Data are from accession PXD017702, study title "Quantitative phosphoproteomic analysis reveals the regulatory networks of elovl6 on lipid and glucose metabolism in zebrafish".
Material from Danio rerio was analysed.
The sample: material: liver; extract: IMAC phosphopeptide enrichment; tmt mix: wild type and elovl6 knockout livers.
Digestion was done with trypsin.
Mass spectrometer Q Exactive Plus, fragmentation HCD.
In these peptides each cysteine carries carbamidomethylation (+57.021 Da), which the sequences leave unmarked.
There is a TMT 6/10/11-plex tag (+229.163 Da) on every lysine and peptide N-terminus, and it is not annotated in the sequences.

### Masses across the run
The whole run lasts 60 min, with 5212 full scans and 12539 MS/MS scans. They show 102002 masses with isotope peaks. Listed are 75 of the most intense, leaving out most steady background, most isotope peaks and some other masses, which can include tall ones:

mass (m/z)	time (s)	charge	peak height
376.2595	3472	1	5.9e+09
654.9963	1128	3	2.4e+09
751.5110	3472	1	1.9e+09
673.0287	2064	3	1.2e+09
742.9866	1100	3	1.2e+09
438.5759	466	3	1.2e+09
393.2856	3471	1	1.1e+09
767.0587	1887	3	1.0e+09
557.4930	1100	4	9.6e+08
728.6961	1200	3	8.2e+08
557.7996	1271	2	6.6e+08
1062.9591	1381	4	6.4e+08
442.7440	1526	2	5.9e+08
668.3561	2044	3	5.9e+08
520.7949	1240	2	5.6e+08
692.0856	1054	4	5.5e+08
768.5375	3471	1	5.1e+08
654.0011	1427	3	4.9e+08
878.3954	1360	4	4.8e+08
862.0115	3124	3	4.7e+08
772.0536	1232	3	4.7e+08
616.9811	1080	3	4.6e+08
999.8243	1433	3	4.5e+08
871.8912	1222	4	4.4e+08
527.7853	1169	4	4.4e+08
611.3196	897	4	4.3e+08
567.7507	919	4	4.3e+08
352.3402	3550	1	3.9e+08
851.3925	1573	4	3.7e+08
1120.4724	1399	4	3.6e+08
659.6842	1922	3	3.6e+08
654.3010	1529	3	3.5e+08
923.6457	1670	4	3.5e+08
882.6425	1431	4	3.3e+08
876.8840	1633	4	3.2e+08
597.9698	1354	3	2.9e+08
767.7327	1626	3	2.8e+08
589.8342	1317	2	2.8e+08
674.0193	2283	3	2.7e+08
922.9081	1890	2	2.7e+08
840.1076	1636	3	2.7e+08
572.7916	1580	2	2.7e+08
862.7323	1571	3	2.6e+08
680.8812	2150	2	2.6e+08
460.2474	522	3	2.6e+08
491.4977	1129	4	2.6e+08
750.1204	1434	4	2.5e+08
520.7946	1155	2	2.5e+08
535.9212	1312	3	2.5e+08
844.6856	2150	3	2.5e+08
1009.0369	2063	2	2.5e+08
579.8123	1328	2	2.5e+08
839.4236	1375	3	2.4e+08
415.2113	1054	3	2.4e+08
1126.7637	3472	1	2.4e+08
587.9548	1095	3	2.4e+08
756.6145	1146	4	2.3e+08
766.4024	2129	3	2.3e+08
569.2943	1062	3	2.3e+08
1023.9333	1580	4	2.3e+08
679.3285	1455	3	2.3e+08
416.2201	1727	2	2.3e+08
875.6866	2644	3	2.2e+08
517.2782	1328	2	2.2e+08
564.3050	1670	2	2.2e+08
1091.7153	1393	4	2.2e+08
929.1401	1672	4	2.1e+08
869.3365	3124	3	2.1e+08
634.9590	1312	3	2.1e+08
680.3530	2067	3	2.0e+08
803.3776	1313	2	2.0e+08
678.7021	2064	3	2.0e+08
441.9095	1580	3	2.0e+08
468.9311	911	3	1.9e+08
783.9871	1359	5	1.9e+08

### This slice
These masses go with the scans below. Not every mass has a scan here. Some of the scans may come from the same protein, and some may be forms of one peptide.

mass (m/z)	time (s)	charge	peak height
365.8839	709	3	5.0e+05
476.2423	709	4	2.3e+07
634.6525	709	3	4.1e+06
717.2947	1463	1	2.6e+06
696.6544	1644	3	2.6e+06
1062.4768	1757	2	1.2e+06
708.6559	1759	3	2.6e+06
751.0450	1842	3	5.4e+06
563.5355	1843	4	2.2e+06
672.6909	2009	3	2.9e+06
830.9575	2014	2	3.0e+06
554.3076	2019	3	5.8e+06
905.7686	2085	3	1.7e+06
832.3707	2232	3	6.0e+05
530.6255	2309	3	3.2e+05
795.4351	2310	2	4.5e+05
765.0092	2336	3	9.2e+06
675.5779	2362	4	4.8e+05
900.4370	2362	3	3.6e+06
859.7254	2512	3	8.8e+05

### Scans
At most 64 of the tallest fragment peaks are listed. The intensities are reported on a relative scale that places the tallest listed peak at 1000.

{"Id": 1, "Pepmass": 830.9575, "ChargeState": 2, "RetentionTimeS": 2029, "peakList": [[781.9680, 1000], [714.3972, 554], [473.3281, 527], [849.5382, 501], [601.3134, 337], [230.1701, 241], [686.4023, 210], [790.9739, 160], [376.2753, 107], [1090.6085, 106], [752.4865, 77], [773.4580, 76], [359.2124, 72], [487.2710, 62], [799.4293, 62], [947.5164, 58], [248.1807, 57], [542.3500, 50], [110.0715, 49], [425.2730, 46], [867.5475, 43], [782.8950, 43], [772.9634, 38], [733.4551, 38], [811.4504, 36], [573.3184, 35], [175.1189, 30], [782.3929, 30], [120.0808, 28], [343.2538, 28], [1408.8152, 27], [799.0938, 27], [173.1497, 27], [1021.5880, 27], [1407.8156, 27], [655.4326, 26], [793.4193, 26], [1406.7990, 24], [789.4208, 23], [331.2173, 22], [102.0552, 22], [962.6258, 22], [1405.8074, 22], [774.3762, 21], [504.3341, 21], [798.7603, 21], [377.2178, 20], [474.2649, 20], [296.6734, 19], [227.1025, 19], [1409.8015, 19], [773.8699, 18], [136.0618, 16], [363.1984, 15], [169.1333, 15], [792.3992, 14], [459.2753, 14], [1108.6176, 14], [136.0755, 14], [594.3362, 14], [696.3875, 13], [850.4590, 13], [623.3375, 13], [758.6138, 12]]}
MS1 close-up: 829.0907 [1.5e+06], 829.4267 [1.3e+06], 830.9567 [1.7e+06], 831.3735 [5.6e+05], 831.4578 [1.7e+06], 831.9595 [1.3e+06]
Marked peaks:
mz,ion
102.0552,immonium E
230.1701,intact tag
331.2173,a1
359.2124,b1
376.2753,y1
425.2730,y6-H3PO4^2
459.2753,a2
473.3281,y2
474.2649,y6^2
487.2710,b2
542.3500,y3-H3PO4
573.3184,a3
601.3134,b3
655.4326,y4-H3PO4
686.4023,a4
696.3875,b4-H2O
714.3972,b4
752.4865,y5-H3PO4
781.9680,precursor-H3PO4^2
811.4504,b5
849.5382,y6-H3PO4
850.4590,y5
947.5164,y6
962.6258,y7-H3PO4
1021.5880,b7
1090.6085,b8-H3PO4
Top hit: EQNIPPIS(+79.97)PK, 0.99
From: La ribonucleoprotein 4Aa (larp4aa, E9QDP4)

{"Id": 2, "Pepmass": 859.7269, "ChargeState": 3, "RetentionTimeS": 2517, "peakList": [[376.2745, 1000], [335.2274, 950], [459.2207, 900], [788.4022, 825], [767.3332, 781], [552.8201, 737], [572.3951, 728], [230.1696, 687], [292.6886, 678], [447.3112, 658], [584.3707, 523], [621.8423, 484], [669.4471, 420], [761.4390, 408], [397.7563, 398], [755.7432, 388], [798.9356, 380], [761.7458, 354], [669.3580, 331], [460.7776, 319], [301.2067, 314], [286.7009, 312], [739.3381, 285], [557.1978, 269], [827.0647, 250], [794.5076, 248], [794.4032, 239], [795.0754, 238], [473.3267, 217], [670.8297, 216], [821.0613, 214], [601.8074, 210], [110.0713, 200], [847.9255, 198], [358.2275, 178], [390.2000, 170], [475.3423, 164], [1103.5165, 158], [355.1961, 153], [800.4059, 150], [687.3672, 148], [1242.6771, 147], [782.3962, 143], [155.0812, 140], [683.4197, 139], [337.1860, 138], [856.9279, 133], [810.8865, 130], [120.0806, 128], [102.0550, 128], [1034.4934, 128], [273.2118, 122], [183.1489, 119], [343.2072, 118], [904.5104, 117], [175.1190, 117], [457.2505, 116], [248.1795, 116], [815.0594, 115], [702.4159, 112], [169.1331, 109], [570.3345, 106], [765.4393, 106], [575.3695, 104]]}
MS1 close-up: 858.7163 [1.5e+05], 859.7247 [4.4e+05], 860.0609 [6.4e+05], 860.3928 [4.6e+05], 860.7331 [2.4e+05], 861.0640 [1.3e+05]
Marked peaks:
mz,ion
110.0713,immonium H
155.0812,internal PG
230.1696,intact tag
292.6886,y3^2
355.1961,internal PGLS
376.2745,y1
390.2000,b1
397.7563,y5^2
447.3112,y2
459.2207,b2-H3PO4
460.7776,y7-H3PO4^2
552.8201,y9-H3PO4^2
557.1978,b2
584.3707,y3
601.8074,y9^2
669.3580,b4-H3PO4
739.3381,a4
767.3332,b4
794.5076,y5
827.0647,precursor-H3PO4^3
856.9279,y15-H3PO4^2
1034.4934,b7
1103.5165,b8-H2O
Top hit: CS(+79.97)PIPGLSSS(+79.97)PSGS(+79.97)PLHAK, 0.50; or CS(+79.97)PIPGLS(+79.97)SSPSGS(+79.97)PLHAK, 0.30; or CS(+79.97)PIPGLSS(+79.97)SPSGS(+79.97)PLHAK, 0.10
Localization is not certain.
From: BCAS3 microtubule associated cell migration factor (bcas3, A0A8M9QPS4)

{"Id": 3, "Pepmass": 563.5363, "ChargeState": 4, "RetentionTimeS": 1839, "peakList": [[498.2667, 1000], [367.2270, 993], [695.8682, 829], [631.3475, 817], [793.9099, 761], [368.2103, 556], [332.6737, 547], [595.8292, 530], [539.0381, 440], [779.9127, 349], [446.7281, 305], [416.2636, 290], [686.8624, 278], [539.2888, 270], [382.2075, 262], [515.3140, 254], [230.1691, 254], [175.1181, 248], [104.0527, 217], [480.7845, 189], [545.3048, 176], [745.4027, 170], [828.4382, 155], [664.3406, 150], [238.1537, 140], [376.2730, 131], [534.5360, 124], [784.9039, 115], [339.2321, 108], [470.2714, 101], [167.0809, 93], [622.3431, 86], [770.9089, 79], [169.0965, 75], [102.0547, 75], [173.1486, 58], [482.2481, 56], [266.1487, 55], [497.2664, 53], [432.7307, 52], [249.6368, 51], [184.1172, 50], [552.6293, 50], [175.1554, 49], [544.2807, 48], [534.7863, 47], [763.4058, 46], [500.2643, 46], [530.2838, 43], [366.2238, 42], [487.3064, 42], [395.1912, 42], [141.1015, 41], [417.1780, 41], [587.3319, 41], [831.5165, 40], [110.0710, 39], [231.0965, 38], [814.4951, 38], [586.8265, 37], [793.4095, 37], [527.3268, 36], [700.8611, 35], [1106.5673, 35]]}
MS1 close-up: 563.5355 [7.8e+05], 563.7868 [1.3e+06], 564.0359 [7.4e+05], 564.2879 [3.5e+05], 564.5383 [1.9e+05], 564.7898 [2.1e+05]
Marked peaks:
mz,ion
102.0547,immonium E
104.0527,immonium M
110.0710,immonium H
175.1181,y1
184.1172,b1^2
230.1691,intact tag
231.0965,internal TE
249.6368,b2^2
332.6737,b4-H3PO4^2
339.2321,a1
367.2270,b1
382.2075,b5-H3PO4^2
416.2636,y5^2
446.7281,b6-H3PO4^2
470.2714,a2
480.7845,y6^2
482.2481,b7-H3PO4^2
487.3064,internal KE
497.2664,y11^3
498.2667,b2
539.0381,precursor-H3PO4^4
539.2888,precursor-H3PO4^4+i
545.3048,y7^2
586.8265,y8-H2O^2
587.3319,y8-H2O^2+i
595.8292,y8^2
622.3431,y9-H2O^2
631.3475,y9^2
664.3406,b4-H3PO4
686.8624,y10-H2O^2
695.8682,y10^2
745.4027,y11^2
763.4058,b5-H3PO4
779.9127,y12-H3PO4^2
814.4951,y5-NH3
828.4382,y13-H3PO4^2
831.5165,y5
Top hit: HMPS(+79.97)VEATEEGLKER, 0.99
From: BCAS3 microtubule associated cell migration factor (bcas3, A0A8M9QPS4)

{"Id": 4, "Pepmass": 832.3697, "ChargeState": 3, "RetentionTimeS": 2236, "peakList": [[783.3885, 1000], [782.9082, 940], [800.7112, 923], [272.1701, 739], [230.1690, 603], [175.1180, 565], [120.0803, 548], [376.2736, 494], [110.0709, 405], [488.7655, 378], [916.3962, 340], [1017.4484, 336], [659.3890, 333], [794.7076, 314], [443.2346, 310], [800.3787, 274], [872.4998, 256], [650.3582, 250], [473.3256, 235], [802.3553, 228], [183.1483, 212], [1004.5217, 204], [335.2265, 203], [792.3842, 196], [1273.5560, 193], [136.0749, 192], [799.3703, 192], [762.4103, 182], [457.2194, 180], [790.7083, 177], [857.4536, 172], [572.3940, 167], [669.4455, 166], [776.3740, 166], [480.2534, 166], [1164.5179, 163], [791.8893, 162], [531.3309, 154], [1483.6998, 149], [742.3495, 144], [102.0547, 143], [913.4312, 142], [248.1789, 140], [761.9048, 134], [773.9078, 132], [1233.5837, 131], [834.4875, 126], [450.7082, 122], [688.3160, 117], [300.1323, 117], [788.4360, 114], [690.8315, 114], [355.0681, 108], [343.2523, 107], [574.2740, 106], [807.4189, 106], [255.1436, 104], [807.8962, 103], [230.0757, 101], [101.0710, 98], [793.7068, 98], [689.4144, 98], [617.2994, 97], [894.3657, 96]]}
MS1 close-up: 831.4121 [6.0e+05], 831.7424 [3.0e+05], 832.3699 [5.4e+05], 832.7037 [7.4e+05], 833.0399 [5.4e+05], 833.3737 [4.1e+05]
Marked peaks:
mz,ion
101.0710,immonium Q
102.0547,immonium E
120.0803,immonium F
175.1180,y1
230.1690,intact tag
255.1436,y2-NH3
272.1701,y2
343.2523,b1
443.2346,y4
531.3309,b3
574.2740,y5
659.3890,b4
688.3160,y6
788.4360,b5
802.3553,y7
857.4536,b6-H3PO4
916.3962,y8
1004.5217,b7-H3PO4
1017.4484,y9
1164.5179,y10
1233.5837,b9-H3PO4
Top hit: LTSQES(+79.97)FNN(+0.98)FTNNNMGNPR, 0.65; or LTSQES(+79.97)FN(+0.98)NFTNNNMGNPR, 0.25
From: BCAS3 microtubule associated cell migration factor (bcas3, A0A8M9QPS4)

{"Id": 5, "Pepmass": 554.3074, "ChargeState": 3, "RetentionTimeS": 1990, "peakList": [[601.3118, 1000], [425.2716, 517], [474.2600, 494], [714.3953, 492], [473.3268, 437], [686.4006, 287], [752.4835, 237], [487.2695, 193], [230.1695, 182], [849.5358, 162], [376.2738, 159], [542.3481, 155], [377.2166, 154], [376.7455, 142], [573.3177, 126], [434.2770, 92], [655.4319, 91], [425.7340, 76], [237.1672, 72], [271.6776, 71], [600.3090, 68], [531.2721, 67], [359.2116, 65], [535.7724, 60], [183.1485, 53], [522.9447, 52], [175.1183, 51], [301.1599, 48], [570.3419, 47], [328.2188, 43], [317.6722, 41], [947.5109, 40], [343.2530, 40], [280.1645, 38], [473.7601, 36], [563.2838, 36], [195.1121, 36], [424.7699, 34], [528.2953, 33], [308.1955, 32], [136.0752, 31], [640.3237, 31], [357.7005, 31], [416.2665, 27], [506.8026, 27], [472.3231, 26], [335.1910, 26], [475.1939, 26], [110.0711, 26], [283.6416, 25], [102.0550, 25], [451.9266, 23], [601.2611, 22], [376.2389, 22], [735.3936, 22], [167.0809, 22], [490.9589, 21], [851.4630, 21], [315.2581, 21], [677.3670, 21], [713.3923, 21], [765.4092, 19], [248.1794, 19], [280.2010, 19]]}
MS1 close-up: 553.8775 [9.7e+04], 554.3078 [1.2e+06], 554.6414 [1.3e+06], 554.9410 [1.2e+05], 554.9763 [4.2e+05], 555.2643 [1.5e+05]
The same neutral mass as scan 1, at another charge. Recurring here: scan 1's b1, b2, b3, b4, y1, y2, y6 and y6^2.
Marked peaks:
mz,ion
102.0550,immonium E
195.1121,internal PP
230.1695,intact tag
237.1672,y2^2
271.6776,y3-H3PO4^2
308.1955,internal IPP
328.2188,y4-H3PO4^2
359.2116,b1
376.2738,y1
376.7455,y5-H3PO4^2
425.2716,y6-H3PO4^2
425.7340,y5^2
473.3268,y2
474.2600,y6^2
475.1939,internal PPIS(+79.97)
487.2695,b2
542.3481,y3-H3PO4
573.3177,a3
601.3118,b3
640.3237,y3
655.4319,y4-H3PO4
686.4006,a4
714.3953,b4
735.3936,y4-H2O
752.4835,y5-H3PO4
849.5358,y6-H3PO4
947.5109,y6
Top hit: EQNIPPIS(+79.97)PK, 0.99
From: La ribonucleoprotein 4Aa (larp4aa, E9QDP4)

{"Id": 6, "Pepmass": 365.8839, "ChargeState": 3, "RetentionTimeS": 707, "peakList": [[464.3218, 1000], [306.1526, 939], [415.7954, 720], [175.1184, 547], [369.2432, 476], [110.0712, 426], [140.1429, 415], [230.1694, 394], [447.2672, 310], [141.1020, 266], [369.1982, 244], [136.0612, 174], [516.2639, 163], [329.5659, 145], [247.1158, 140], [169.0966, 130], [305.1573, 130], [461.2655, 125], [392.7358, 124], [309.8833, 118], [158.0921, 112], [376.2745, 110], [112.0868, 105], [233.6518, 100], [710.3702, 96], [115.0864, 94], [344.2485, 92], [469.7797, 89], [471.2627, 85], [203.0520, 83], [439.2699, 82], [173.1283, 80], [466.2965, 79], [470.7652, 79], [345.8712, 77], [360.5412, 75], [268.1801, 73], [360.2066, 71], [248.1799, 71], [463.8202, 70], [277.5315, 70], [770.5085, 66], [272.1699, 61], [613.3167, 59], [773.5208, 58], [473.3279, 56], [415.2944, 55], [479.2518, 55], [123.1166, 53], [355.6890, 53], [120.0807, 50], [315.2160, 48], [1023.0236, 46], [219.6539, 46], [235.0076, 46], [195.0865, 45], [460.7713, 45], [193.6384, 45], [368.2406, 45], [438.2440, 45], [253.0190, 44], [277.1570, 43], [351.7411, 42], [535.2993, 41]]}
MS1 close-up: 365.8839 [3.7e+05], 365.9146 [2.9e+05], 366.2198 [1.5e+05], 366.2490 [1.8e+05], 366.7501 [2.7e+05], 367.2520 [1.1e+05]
Marked peaks:
mz,ion
110.0712,immonium H
112.0868,immonium R-NH3
120.0807,immonium F
158.0921,y1-NH3
175.1184,y1
193.6384,b1^2
230.1694,intact tag
233.6518,b2-NH3^2
355.6890,y6^2
360.2066,precursor-NH3^3
360.5412,precursor-NH3^3+i
369.1982,y3
392.7358,b5^2
461.2655,b6^2
466.2965,b2-NH3
516.2639,y4
613.3167,y5
710.3702,y6
Top hit: RPPFGHR, 0.99
From: La ribonucleoprotein 4Aa (larp4aa, E9QDP4)

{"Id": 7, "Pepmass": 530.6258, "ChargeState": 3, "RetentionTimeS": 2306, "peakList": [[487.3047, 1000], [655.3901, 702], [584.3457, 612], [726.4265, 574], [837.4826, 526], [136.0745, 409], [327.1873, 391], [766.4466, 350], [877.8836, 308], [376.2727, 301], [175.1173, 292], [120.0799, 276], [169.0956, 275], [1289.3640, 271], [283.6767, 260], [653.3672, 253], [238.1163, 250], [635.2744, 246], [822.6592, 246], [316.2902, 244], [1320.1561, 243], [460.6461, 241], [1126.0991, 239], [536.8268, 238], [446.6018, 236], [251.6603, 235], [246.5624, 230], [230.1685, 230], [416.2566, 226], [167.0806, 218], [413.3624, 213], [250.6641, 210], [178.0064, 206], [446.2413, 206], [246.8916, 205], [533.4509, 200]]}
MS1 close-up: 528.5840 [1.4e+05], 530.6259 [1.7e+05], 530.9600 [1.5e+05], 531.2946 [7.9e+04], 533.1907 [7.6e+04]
Marked peaks:
mz,ion
169.0956,internal PA
175.1173,y1
230.1685,intact tag
327.1873,y6-H3PO4^2
416.2566,y3
487.3047,b3
584.3457,y5
653.3672,y6-H3PO4
655.3901,b5
726.4265,b6
766.4466,y7-H3PO4
837.4826,y8-H3PO4
Top hit: GLSPAALS(+79.97)PALQR, 0.99
From: Ess-2-splicing factor homolog (ess2, F1QAX0)

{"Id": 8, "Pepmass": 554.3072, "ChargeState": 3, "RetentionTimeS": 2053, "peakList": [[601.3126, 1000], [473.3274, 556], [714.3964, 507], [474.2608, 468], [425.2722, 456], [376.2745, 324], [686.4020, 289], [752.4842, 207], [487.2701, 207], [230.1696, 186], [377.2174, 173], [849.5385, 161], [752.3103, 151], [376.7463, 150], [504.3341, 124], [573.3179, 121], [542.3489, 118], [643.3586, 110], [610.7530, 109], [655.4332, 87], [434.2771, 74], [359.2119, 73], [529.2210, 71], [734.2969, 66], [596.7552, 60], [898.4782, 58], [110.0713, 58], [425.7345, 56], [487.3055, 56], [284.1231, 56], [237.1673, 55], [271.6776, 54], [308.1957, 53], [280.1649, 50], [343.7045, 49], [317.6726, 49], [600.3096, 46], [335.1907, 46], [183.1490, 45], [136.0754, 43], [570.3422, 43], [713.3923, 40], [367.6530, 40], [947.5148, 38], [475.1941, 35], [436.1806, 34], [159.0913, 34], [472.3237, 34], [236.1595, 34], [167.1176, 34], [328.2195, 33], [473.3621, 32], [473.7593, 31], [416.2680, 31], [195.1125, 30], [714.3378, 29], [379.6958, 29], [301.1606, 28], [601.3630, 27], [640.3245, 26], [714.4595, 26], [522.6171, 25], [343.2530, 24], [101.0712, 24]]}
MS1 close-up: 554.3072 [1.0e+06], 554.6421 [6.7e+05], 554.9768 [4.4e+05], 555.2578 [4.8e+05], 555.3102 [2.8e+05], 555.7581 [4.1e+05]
The same precursor as scan 5. Shared peaks include that scan's b4, y1, y2, y2^2, y3, y5^2, y6 and y6^2.
Marked peaks:
mz,ion
101.0712,immonium Q
167.1176,internal PP-CO
195.1125,internal PP
230.1696,intact tag
237.1673,y2^2
271.6776,y3-H3PO4^2
308.1957,internal IPP
328.2195,y4-H3PO4^2
359.2119,b1
376.2745,y1
376.7463,y5-H3PO4^2
425.2722,y6-H3PO4^2
425.7345,y5^2
473.3274,y2
474.2608,y6^2
475.1941,internal PPIS(+79.97)
487.2701,b2
542.3489,y3-H3PO4
573.3179,a3
601.3126,b3
640.3245,y3
655.4332,y4-H3PO4
686.4020,a4
714.3964,b4
752.4842,y5-H3PO4
849.5385,y6-H3PO4
947.5148,y6
Top hit: EQNIPPIS(+79.97)PK, 0.99
From: La ribonucleoprotein 4Aa (larp4aa, E9QDP4)

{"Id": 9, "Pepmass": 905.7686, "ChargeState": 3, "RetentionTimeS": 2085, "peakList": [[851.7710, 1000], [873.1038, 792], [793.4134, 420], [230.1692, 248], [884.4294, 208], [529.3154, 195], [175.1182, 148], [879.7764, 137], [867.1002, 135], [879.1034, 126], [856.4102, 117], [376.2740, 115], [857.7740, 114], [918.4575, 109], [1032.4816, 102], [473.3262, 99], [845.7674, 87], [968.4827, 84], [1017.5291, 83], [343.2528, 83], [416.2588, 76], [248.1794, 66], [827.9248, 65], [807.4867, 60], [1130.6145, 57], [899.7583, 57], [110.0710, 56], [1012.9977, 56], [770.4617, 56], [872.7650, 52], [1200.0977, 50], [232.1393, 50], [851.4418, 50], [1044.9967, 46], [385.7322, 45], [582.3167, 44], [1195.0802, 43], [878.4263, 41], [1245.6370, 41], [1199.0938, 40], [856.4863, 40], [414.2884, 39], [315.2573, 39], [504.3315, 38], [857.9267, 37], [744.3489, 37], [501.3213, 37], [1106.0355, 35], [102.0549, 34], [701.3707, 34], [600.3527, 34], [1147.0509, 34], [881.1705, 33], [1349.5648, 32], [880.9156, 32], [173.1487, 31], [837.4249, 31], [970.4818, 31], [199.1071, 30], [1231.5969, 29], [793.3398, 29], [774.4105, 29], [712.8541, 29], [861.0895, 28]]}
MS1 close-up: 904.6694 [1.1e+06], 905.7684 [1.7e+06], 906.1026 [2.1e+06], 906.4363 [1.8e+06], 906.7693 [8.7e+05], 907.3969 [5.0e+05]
Marked peaks:
mz,ion
102.0549,immonium E
175.1182,y1
230.1692,intact tag
315.2573,a1
343.2528,b1
414.2884,b2
416.2588,y3
501.3213,a3
529.3154,b3
600.3527,b4
701.3707,y13^2
744.3489,b12-H3PO4^2
774.4105,y7
793.3398,b12^2
793.4134,y15^2
827.9248,y16-H3PO4^2
873.1038,precursor-H3PO4^3
884.4294,precursor-CH4SO^3
899.7583,precursor-H2O^3
918.4575,y9
1017.5291,y10
1032.4816,b8-H3PO4
1044.9967,y20-H3PO4^2
1130.6145,y11
1245.6370,y12
Top hit: LADAM(+15.99)SES(+79.97)PSRDIVGSGTAELQR, 0.95
From: BCAS3 microtubule associated cell migration factor (bcas3, A0A8M9QPS4)

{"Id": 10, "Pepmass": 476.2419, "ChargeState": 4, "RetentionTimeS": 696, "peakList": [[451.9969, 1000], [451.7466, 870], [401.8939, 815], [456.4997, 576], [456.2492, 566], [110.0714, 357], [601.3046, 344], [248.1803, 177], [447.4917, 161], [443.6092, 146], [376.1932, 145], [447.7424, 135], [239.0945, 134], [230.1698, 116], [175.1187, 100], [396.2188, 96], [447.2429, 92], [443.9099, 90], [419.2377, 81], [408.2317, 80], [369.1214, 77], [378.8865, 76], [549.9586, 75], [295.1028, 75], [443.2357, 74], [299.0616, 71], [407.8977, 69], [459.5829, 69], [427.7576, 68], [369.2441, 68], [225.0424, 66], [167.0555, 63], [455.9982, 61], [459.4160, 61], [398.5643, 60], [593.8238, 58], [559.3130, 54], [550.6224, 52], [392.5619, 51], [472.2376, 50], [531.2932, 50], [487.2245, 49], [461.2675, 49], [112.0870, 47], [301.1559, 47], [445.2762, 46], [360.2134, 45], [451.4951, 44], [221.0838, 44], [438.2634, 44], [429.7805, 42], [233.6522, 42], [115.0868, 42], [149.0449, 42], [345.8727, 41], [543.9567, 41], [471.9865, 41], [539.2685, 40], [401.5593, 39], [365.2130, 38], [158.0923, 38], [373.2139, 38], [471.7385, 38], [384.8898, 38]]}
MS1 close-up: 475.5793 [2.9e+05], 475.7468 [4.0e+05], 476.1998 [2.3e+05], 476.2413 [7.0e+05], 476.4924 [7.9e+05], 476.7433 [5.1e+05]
Marked peaks:
mz,ion
110.0714,immonium H
112.0870,immonium R-NH3
158.0923,y1-NH3
175.1187,y1
230.1698,intact tag
233.6522,b2-NH3^2
301.1559,y6^2
376.1932,y4
378.8865,b8^3
451.7466,precursor-H3PO4^4
451.9969,precursor-H3PO4^4+i
461.2675,b6^2
471.7385,precursor-H2O^4
471.9865,precursor-NH3^4
472.2376,precursor-NH3^4+i
487.2245,y5-NH3
539.2685,y11-H3PO4^2
559.3130,b8-NH3^2
601.3046,y6
Top hit: RPPFGHRGS(+79.97)PQGGSR, 0.90
From: La ribonucleoprotein 4Aa (larp4aa, E9QDP4)

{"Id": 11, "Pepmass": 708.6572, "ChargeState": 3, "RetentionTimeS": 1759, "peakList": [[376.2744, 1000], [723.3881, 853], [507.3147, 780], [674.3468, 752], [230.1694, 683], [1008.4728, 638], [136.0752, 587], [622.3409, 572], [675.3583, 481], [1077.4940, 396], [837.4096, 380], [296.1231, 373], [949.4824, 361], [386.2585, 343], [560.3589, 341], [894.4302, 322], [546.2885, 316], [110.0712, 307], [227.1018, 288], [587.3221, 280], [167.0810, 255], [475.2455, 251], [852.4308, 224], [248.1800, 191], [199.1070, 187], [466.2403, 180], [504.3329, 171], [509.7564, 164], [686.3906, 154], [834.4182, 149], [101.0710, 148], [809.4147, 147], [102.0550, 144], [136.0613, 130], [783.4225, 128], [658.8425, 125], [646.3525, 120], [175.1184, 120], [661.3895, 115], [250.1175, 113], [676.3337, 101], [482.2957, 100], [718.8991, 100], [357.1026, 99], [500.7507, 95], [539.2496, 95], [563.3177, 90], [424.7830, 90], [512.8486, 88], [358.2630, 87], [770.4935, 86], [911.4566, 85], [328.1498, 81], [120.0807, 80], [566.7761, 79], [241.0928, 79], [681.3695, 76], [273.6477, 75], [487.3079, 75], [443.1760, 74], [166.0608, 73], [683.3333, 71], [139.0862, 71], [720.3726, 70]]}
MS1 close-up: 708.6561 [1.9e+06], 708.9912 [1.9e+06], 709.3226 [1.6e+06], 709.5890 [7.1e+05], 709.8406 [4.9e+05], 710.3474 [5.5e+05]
Marked peaks:
mz,ion
101.0710,immonium Q
102.0550,immonium E
136.0752,immonium Y
199.1070,internal PE-CO
227.1018,internal PE
230.1694,intact tag
328.1498,internal PET
358.2630,a2
376.2744,y1
386.2585,b2
443.1760,internal PETD
466.2403,y6-H2O^2
475.2455,y6^2
507.3147,y2
509.7564,y7-H3PO4^2
546.2885,b3
566.7761,y8-H3PO4^2
622.3409,y3
646.3525,a4
674.3468,b4
723.3881,y4
809.4147,a5
834.4182,y5-H2O
837.4096,b5
852.4308,y5
894.4302,b6
949.4824,y6
1008.4728,b7
1077.4940,b8-H3PO4
Top hit: GVCQYGNS(+79.97)PETDMK, 0.99
From: CWF19-like protein 1 (cwf19l1, Q5RGJ5)

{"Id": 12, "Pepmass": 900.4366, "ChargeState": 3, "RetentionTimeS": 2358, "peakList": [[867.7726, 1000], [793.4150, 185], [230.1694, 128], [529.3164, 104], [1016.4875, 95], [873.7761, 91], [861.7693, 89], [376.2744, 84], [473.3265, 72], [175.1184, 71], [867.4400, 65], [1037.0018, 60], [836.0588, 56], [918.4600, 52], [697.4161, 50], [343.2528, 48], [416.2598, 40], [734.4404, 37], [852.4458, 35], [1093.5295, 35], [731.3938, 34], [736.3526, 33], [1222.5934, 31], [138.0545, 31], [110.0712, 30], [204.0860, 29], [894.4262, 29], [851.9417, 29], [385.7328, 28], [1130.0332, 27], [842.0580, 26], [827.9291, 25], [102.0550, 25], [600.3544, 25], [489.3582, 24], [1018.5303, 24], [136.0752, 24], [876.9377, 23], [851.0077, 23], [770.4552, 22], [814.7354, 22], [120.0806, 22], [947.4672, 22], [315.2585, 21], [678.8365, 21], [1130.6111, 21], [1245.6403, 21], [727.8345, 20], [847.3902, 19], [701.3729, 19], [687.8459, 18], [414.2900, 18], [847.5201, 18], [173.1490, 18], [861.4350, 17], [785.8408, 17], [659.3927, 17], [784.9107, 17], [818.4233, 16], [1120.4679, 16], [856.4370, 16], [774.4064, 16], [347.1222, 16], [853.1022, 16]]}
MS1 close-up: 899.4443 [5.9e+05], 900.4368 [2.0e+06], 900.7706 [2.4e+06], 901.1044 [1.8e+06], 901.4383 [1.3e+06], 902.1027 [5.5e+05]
Relative to scan 9, the neutral mass is about 16.00 Da lighter. Shared peaks include scan 9's y1, y3, y7, y9, y11, y12, y13^2 and y15^2.
Marked peaks:
mz,ion
102.0550,immonium E
175.1184,y1
230.1694,intact tag
315.2585,a1
343.2528,b1
414.2900,b2
416.2598,y3
529.3164,b3
600.3544,b4
678.8365,b11-H3PO4^2
701.3729,y13^2
727.8345,b11^2
731.3938,b5
736.3526,b12-H3PO4^2
774.4064,y7
793.4150,y15^2
818.4233,b6
827.9291,y16-H3PO4^2
861.4350,y8
867.7726,precursor-H3PO4^3
894.4262,precursor-H2O^3
918.4600,y9
947.4672,b7
1016.4875,b8-H3PO4
1037.0018,y20-H3PO4^2
1093.5295,b20-H3PO4^2
1130.0332,y22-H3PO4^2
1130.6111,y11
1245.6403,y12
Top hit: LADAMSES(+79.97)PSRDIVGSGTAELQR, 0.99
From: BCAS3 microtubule associated cell migration factor (bcas3, A0A8M9QPS4)

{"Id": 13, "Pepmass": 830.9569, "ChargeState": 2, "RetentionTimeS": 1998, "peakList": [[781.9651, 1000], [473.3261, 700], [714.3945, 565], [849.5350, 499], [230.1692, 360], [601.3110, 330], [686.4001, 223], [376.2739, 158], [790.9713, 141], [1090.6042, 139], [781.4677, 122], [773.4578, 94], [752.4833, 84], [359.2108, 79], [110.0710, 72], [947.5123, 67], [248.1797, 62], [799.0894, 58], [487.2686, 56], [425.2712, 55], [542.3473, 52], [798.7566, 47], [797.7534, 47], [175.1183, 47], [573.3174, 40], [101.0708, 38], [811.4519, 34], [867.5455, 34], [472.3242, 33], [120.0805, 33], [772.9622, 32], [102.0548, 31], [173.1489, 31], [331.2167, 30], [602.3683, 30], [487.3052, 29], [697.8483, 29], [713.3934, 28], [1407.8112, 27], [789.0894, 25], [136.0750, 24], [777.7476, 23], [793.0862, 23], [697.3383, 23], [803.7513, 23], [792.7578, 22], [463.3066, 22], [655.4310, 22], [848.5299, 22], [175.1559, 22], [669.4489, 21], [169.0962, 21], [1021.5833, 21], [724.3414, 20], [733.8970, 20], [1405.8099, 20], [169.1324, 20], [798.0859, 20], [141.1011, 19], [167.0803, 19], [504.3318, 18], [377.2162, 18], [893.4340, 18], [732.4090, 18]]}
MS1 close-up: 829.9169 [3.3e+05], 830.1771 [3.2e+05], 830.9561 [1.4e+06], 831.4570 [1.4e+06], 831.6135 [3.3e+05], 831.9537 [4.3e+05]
Same neutral mass as scan 8, at another charge. The peaks in common include that scan's b1, b2, b3, b4, y1, y2 and y6.
Marked peaks:
mz,ion
101.0708,immonium Q
102.0548,immonium E
230.1692,intact tag
331.2167,a1
359.2108,b1
376.2739,y1
425.2712,y6-H3PO4^2
473.3261,y2
487.2686,b2
542.3473,y3-H3PO4
573.3174,a3
601.3110,b3
655.4310,y4-H3PO4
686.4001,a4
714.3945,b4
752.4833,y5-H3PO4
781.9651,precursor-H3PO4^2
811.4519,b5
849.5350,y6-H3PO4
947.5123,y6
1021.5833,b7
1090.6042,b8-H3PO4
Top hit: EQNIPPIS(+79.97)PK, 0.99
From: La ribonucleoprotein 4Aa (larp4aa, E9QDP4)

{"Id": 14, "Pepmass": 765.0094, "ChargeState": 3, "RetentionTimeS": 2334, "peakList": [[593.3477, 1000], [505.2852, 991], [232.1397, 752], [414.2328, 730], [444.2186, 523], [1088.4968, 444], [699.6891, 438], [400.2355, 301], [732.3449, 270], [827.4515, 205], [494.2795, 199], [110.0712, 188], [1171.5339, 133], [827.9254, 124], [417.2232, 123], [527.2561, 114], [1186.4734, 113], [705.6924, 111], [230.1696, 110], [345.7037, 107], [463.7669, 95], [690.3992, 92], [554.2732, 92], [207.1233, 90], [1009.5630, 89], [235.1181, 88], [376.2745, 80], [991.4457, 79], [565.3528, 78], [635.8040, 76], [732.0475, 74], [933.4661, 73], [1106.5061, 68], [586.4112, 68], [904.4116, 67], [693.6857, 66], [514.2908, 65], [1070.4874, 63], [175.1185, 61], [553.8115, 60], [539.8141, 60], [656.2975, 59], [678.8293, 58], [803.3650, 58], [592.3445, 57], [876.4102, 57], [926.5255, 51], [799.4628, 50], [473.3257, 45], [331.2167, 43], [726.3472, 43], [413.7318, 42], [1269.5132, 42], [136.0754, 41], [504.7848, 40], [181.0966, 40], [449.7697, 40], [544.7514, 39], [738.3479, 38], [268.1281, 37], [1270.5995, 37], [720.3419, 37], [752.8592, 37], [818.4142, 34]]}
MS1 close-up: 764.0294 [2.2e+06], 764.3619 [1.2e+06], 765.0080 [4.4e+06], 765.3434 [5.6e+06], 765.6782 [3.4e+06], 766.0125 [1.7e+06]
Marked peaks:
mz,ion
110.0712,immonium H
136.0754,immonium Y
175.1185,y1
207.1233,internal PH-CO
230.1696,intact tag
232.1397,y2
235.1181,internal PH
331.2167,b1
414.2328,b5^2
444.2186,y4
463.7669,b6^2
494.2795,b2
505.2852,b7-H3PO4^2
527.2561,y5-H3PO4
544.7514,y10-H3PO4^2
553.8115,b8-H3PO4^2
554.2732,b7^2
565.3528,a3
593.3477,b3
656.2975,y6-H3PO4
690.3992,b4
732.3449,precursor-H3PO4^3
799.4628,a5
803.3650,y7-H3PO4
827.4515,b5
876.4102,b13-H3PO4^2
904.4116,y8-H3PO4
926.5255,b6
991.4457,y9-H3PO4
1009.5630,b7-H3PO4
1088.4968,y10-H3PO4
1186.4734,y10
1269.5132,y11-H3PO4
Top hit: TYVPHVT(+79.97)PSTFET(+79.97)PDGR, 0.99
From: Ess-2-splicing factor homolog (ess2, F1QAX0)

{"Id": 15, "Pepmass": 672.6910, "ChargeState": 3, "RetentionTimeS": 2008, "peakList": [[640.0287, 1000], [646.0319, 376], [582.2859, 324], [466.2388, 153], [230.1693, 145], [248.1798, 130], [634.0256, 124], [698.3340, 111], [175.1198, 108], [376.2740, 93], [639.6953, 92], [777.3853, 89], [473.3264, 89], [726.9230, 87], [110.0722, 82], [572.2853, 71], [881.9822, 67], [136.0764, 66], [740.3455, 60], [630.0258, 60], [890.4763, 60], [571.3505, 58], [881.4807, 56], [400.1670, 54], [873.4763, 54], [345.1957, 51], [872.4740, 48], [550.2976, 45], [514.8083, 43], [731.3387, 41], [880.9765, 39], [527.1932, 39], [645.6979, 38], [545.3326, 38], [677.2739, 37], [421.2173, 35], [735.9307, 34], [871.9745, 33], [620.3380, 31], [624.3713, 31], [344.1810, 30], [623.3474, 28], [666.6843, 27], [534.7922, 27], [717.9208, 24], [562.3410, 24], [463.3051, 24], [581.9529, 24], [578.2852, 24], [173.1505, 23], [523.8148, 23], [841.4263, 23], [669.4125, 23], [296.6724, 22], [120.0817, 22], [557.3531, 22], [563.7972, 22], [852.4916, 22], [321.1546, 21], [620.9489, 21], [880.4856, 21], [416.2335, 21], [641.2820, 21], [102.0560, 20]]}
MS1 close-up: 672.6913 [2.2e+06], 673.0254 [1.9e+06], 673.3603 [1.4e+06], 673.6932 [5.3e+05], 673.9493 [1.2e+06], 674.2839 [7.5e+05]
Marked peaks:
mz,ion
136.0764,immonium Y
175.1198,y1
230.1693,intact tag
321.1546,y2-NH3
345.1957,b1
416.2335,b2
466.2388,y3
514.8083,b6-H3PO4^2
563.7972,b6^2
571.3505,b7-H3PO4^2
572.2853,b4-H3PO4
620.3380,b7^2
624.3713,y8^2
640.0287,precursor-H3PO4^3
666.6843,precursor-H2O^3
669.4125,b9-H3PO4^2
726.9230,b10-H3PO4^2
777.3853,y6
890.4763,y7
Top hit: DASS(+79.97)VKLPVDQYR, 0.55; or DAS(+79.97)SVKLPVDQYR, 0.45
Localization is not certain.
From: Triple QxxK/R motif-containing protein (triqk, A5WVU9)

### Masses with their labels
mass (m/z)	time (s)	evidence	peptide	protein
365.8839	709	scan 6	RPPFGHR	larp4aa
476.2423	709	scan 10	RPPFGHRGS(+79.97)PQGGSR	larp4aa
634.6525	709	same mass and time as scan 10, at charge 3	RPPFGHRGS(+79.97)PQGGSR	larp4aa
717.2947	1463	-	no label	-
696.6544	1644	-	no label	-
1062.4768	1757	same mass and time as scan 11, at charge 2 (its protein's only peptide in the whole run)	GVCQYGNS(+79.97)PETDMK	cwf19l1 (rests on one peptide)
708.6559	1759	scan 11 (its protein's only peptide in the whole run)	GVCQYGNS(+79.97)PETDMK	cwf19l1 (rests on one peptide)
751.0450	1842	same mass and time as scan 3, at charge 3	HMPS(+79.97)VEATEEGLKER	bcas3
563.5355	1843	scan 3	HMPS(+79.97)VEATEEGLKER	bcas3
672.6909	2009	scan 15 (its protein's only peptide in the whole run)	DASS(+79.97)VKLPVDQYR (site uncertain)	triqk (rests on one peptide)
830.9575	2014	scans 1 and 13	EQNIPPIS(+79.97)PK	larp4aa
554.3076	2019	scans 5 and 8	EQNIPPIS(+79.97)PK	larp4aa
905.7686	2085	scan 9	LADAM(+15.99)SES(+79.97)PSRDIVGSGTAELQR	bcas3
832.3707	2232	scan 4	LTSQES(+79.97)FNN(+0.98)FTNNNMGNPR (uncertain)	bcas3
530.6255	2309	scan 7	GLSPAALS(+79.97)PALQR	ess2
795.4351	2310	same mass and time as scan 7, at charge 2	GLSPAALS(+79.97)PALQR	ess2
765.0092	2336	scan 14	TYVPHVT(+79.97)PSTFET(+79.97)PDGR	ess2
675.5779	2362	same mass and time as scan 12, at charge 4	LADAMSES(+79.97)PSRDIVGSGTAELQR	bcas3
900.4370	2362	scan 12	LADAMSES(+79.97)PSRDIVGSGTAELQR	bcas3
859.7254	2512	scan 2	CS(+79.97)PIPGLSSS(+79.97)PSGS(+79.97)PLHAK (site uncertain)	bcas3

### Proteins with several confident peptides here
- Scans 1, 5, 6, 8, 10 and 13: 3 peptides of La ribonucleoprotein 4Aa (larp4aa, E9QDP4). These scans cover residues 759-773 and 778-787 of its 787 residues.
- Scans 2, 3, 4, 9 and 12: 4 peptides of BCAS3 microtubule associated cell migration factor (bcas3, A0A8M9QPS4). These scans cover residues 475-512 and 843-880 of its 925 residues.
- Scans 7 and 14: 2 peptides of Ess-2-splicing factor homolog (ess2, F1QAX0). These scans cover residues 95-111 and 383-395 of its 469 residues.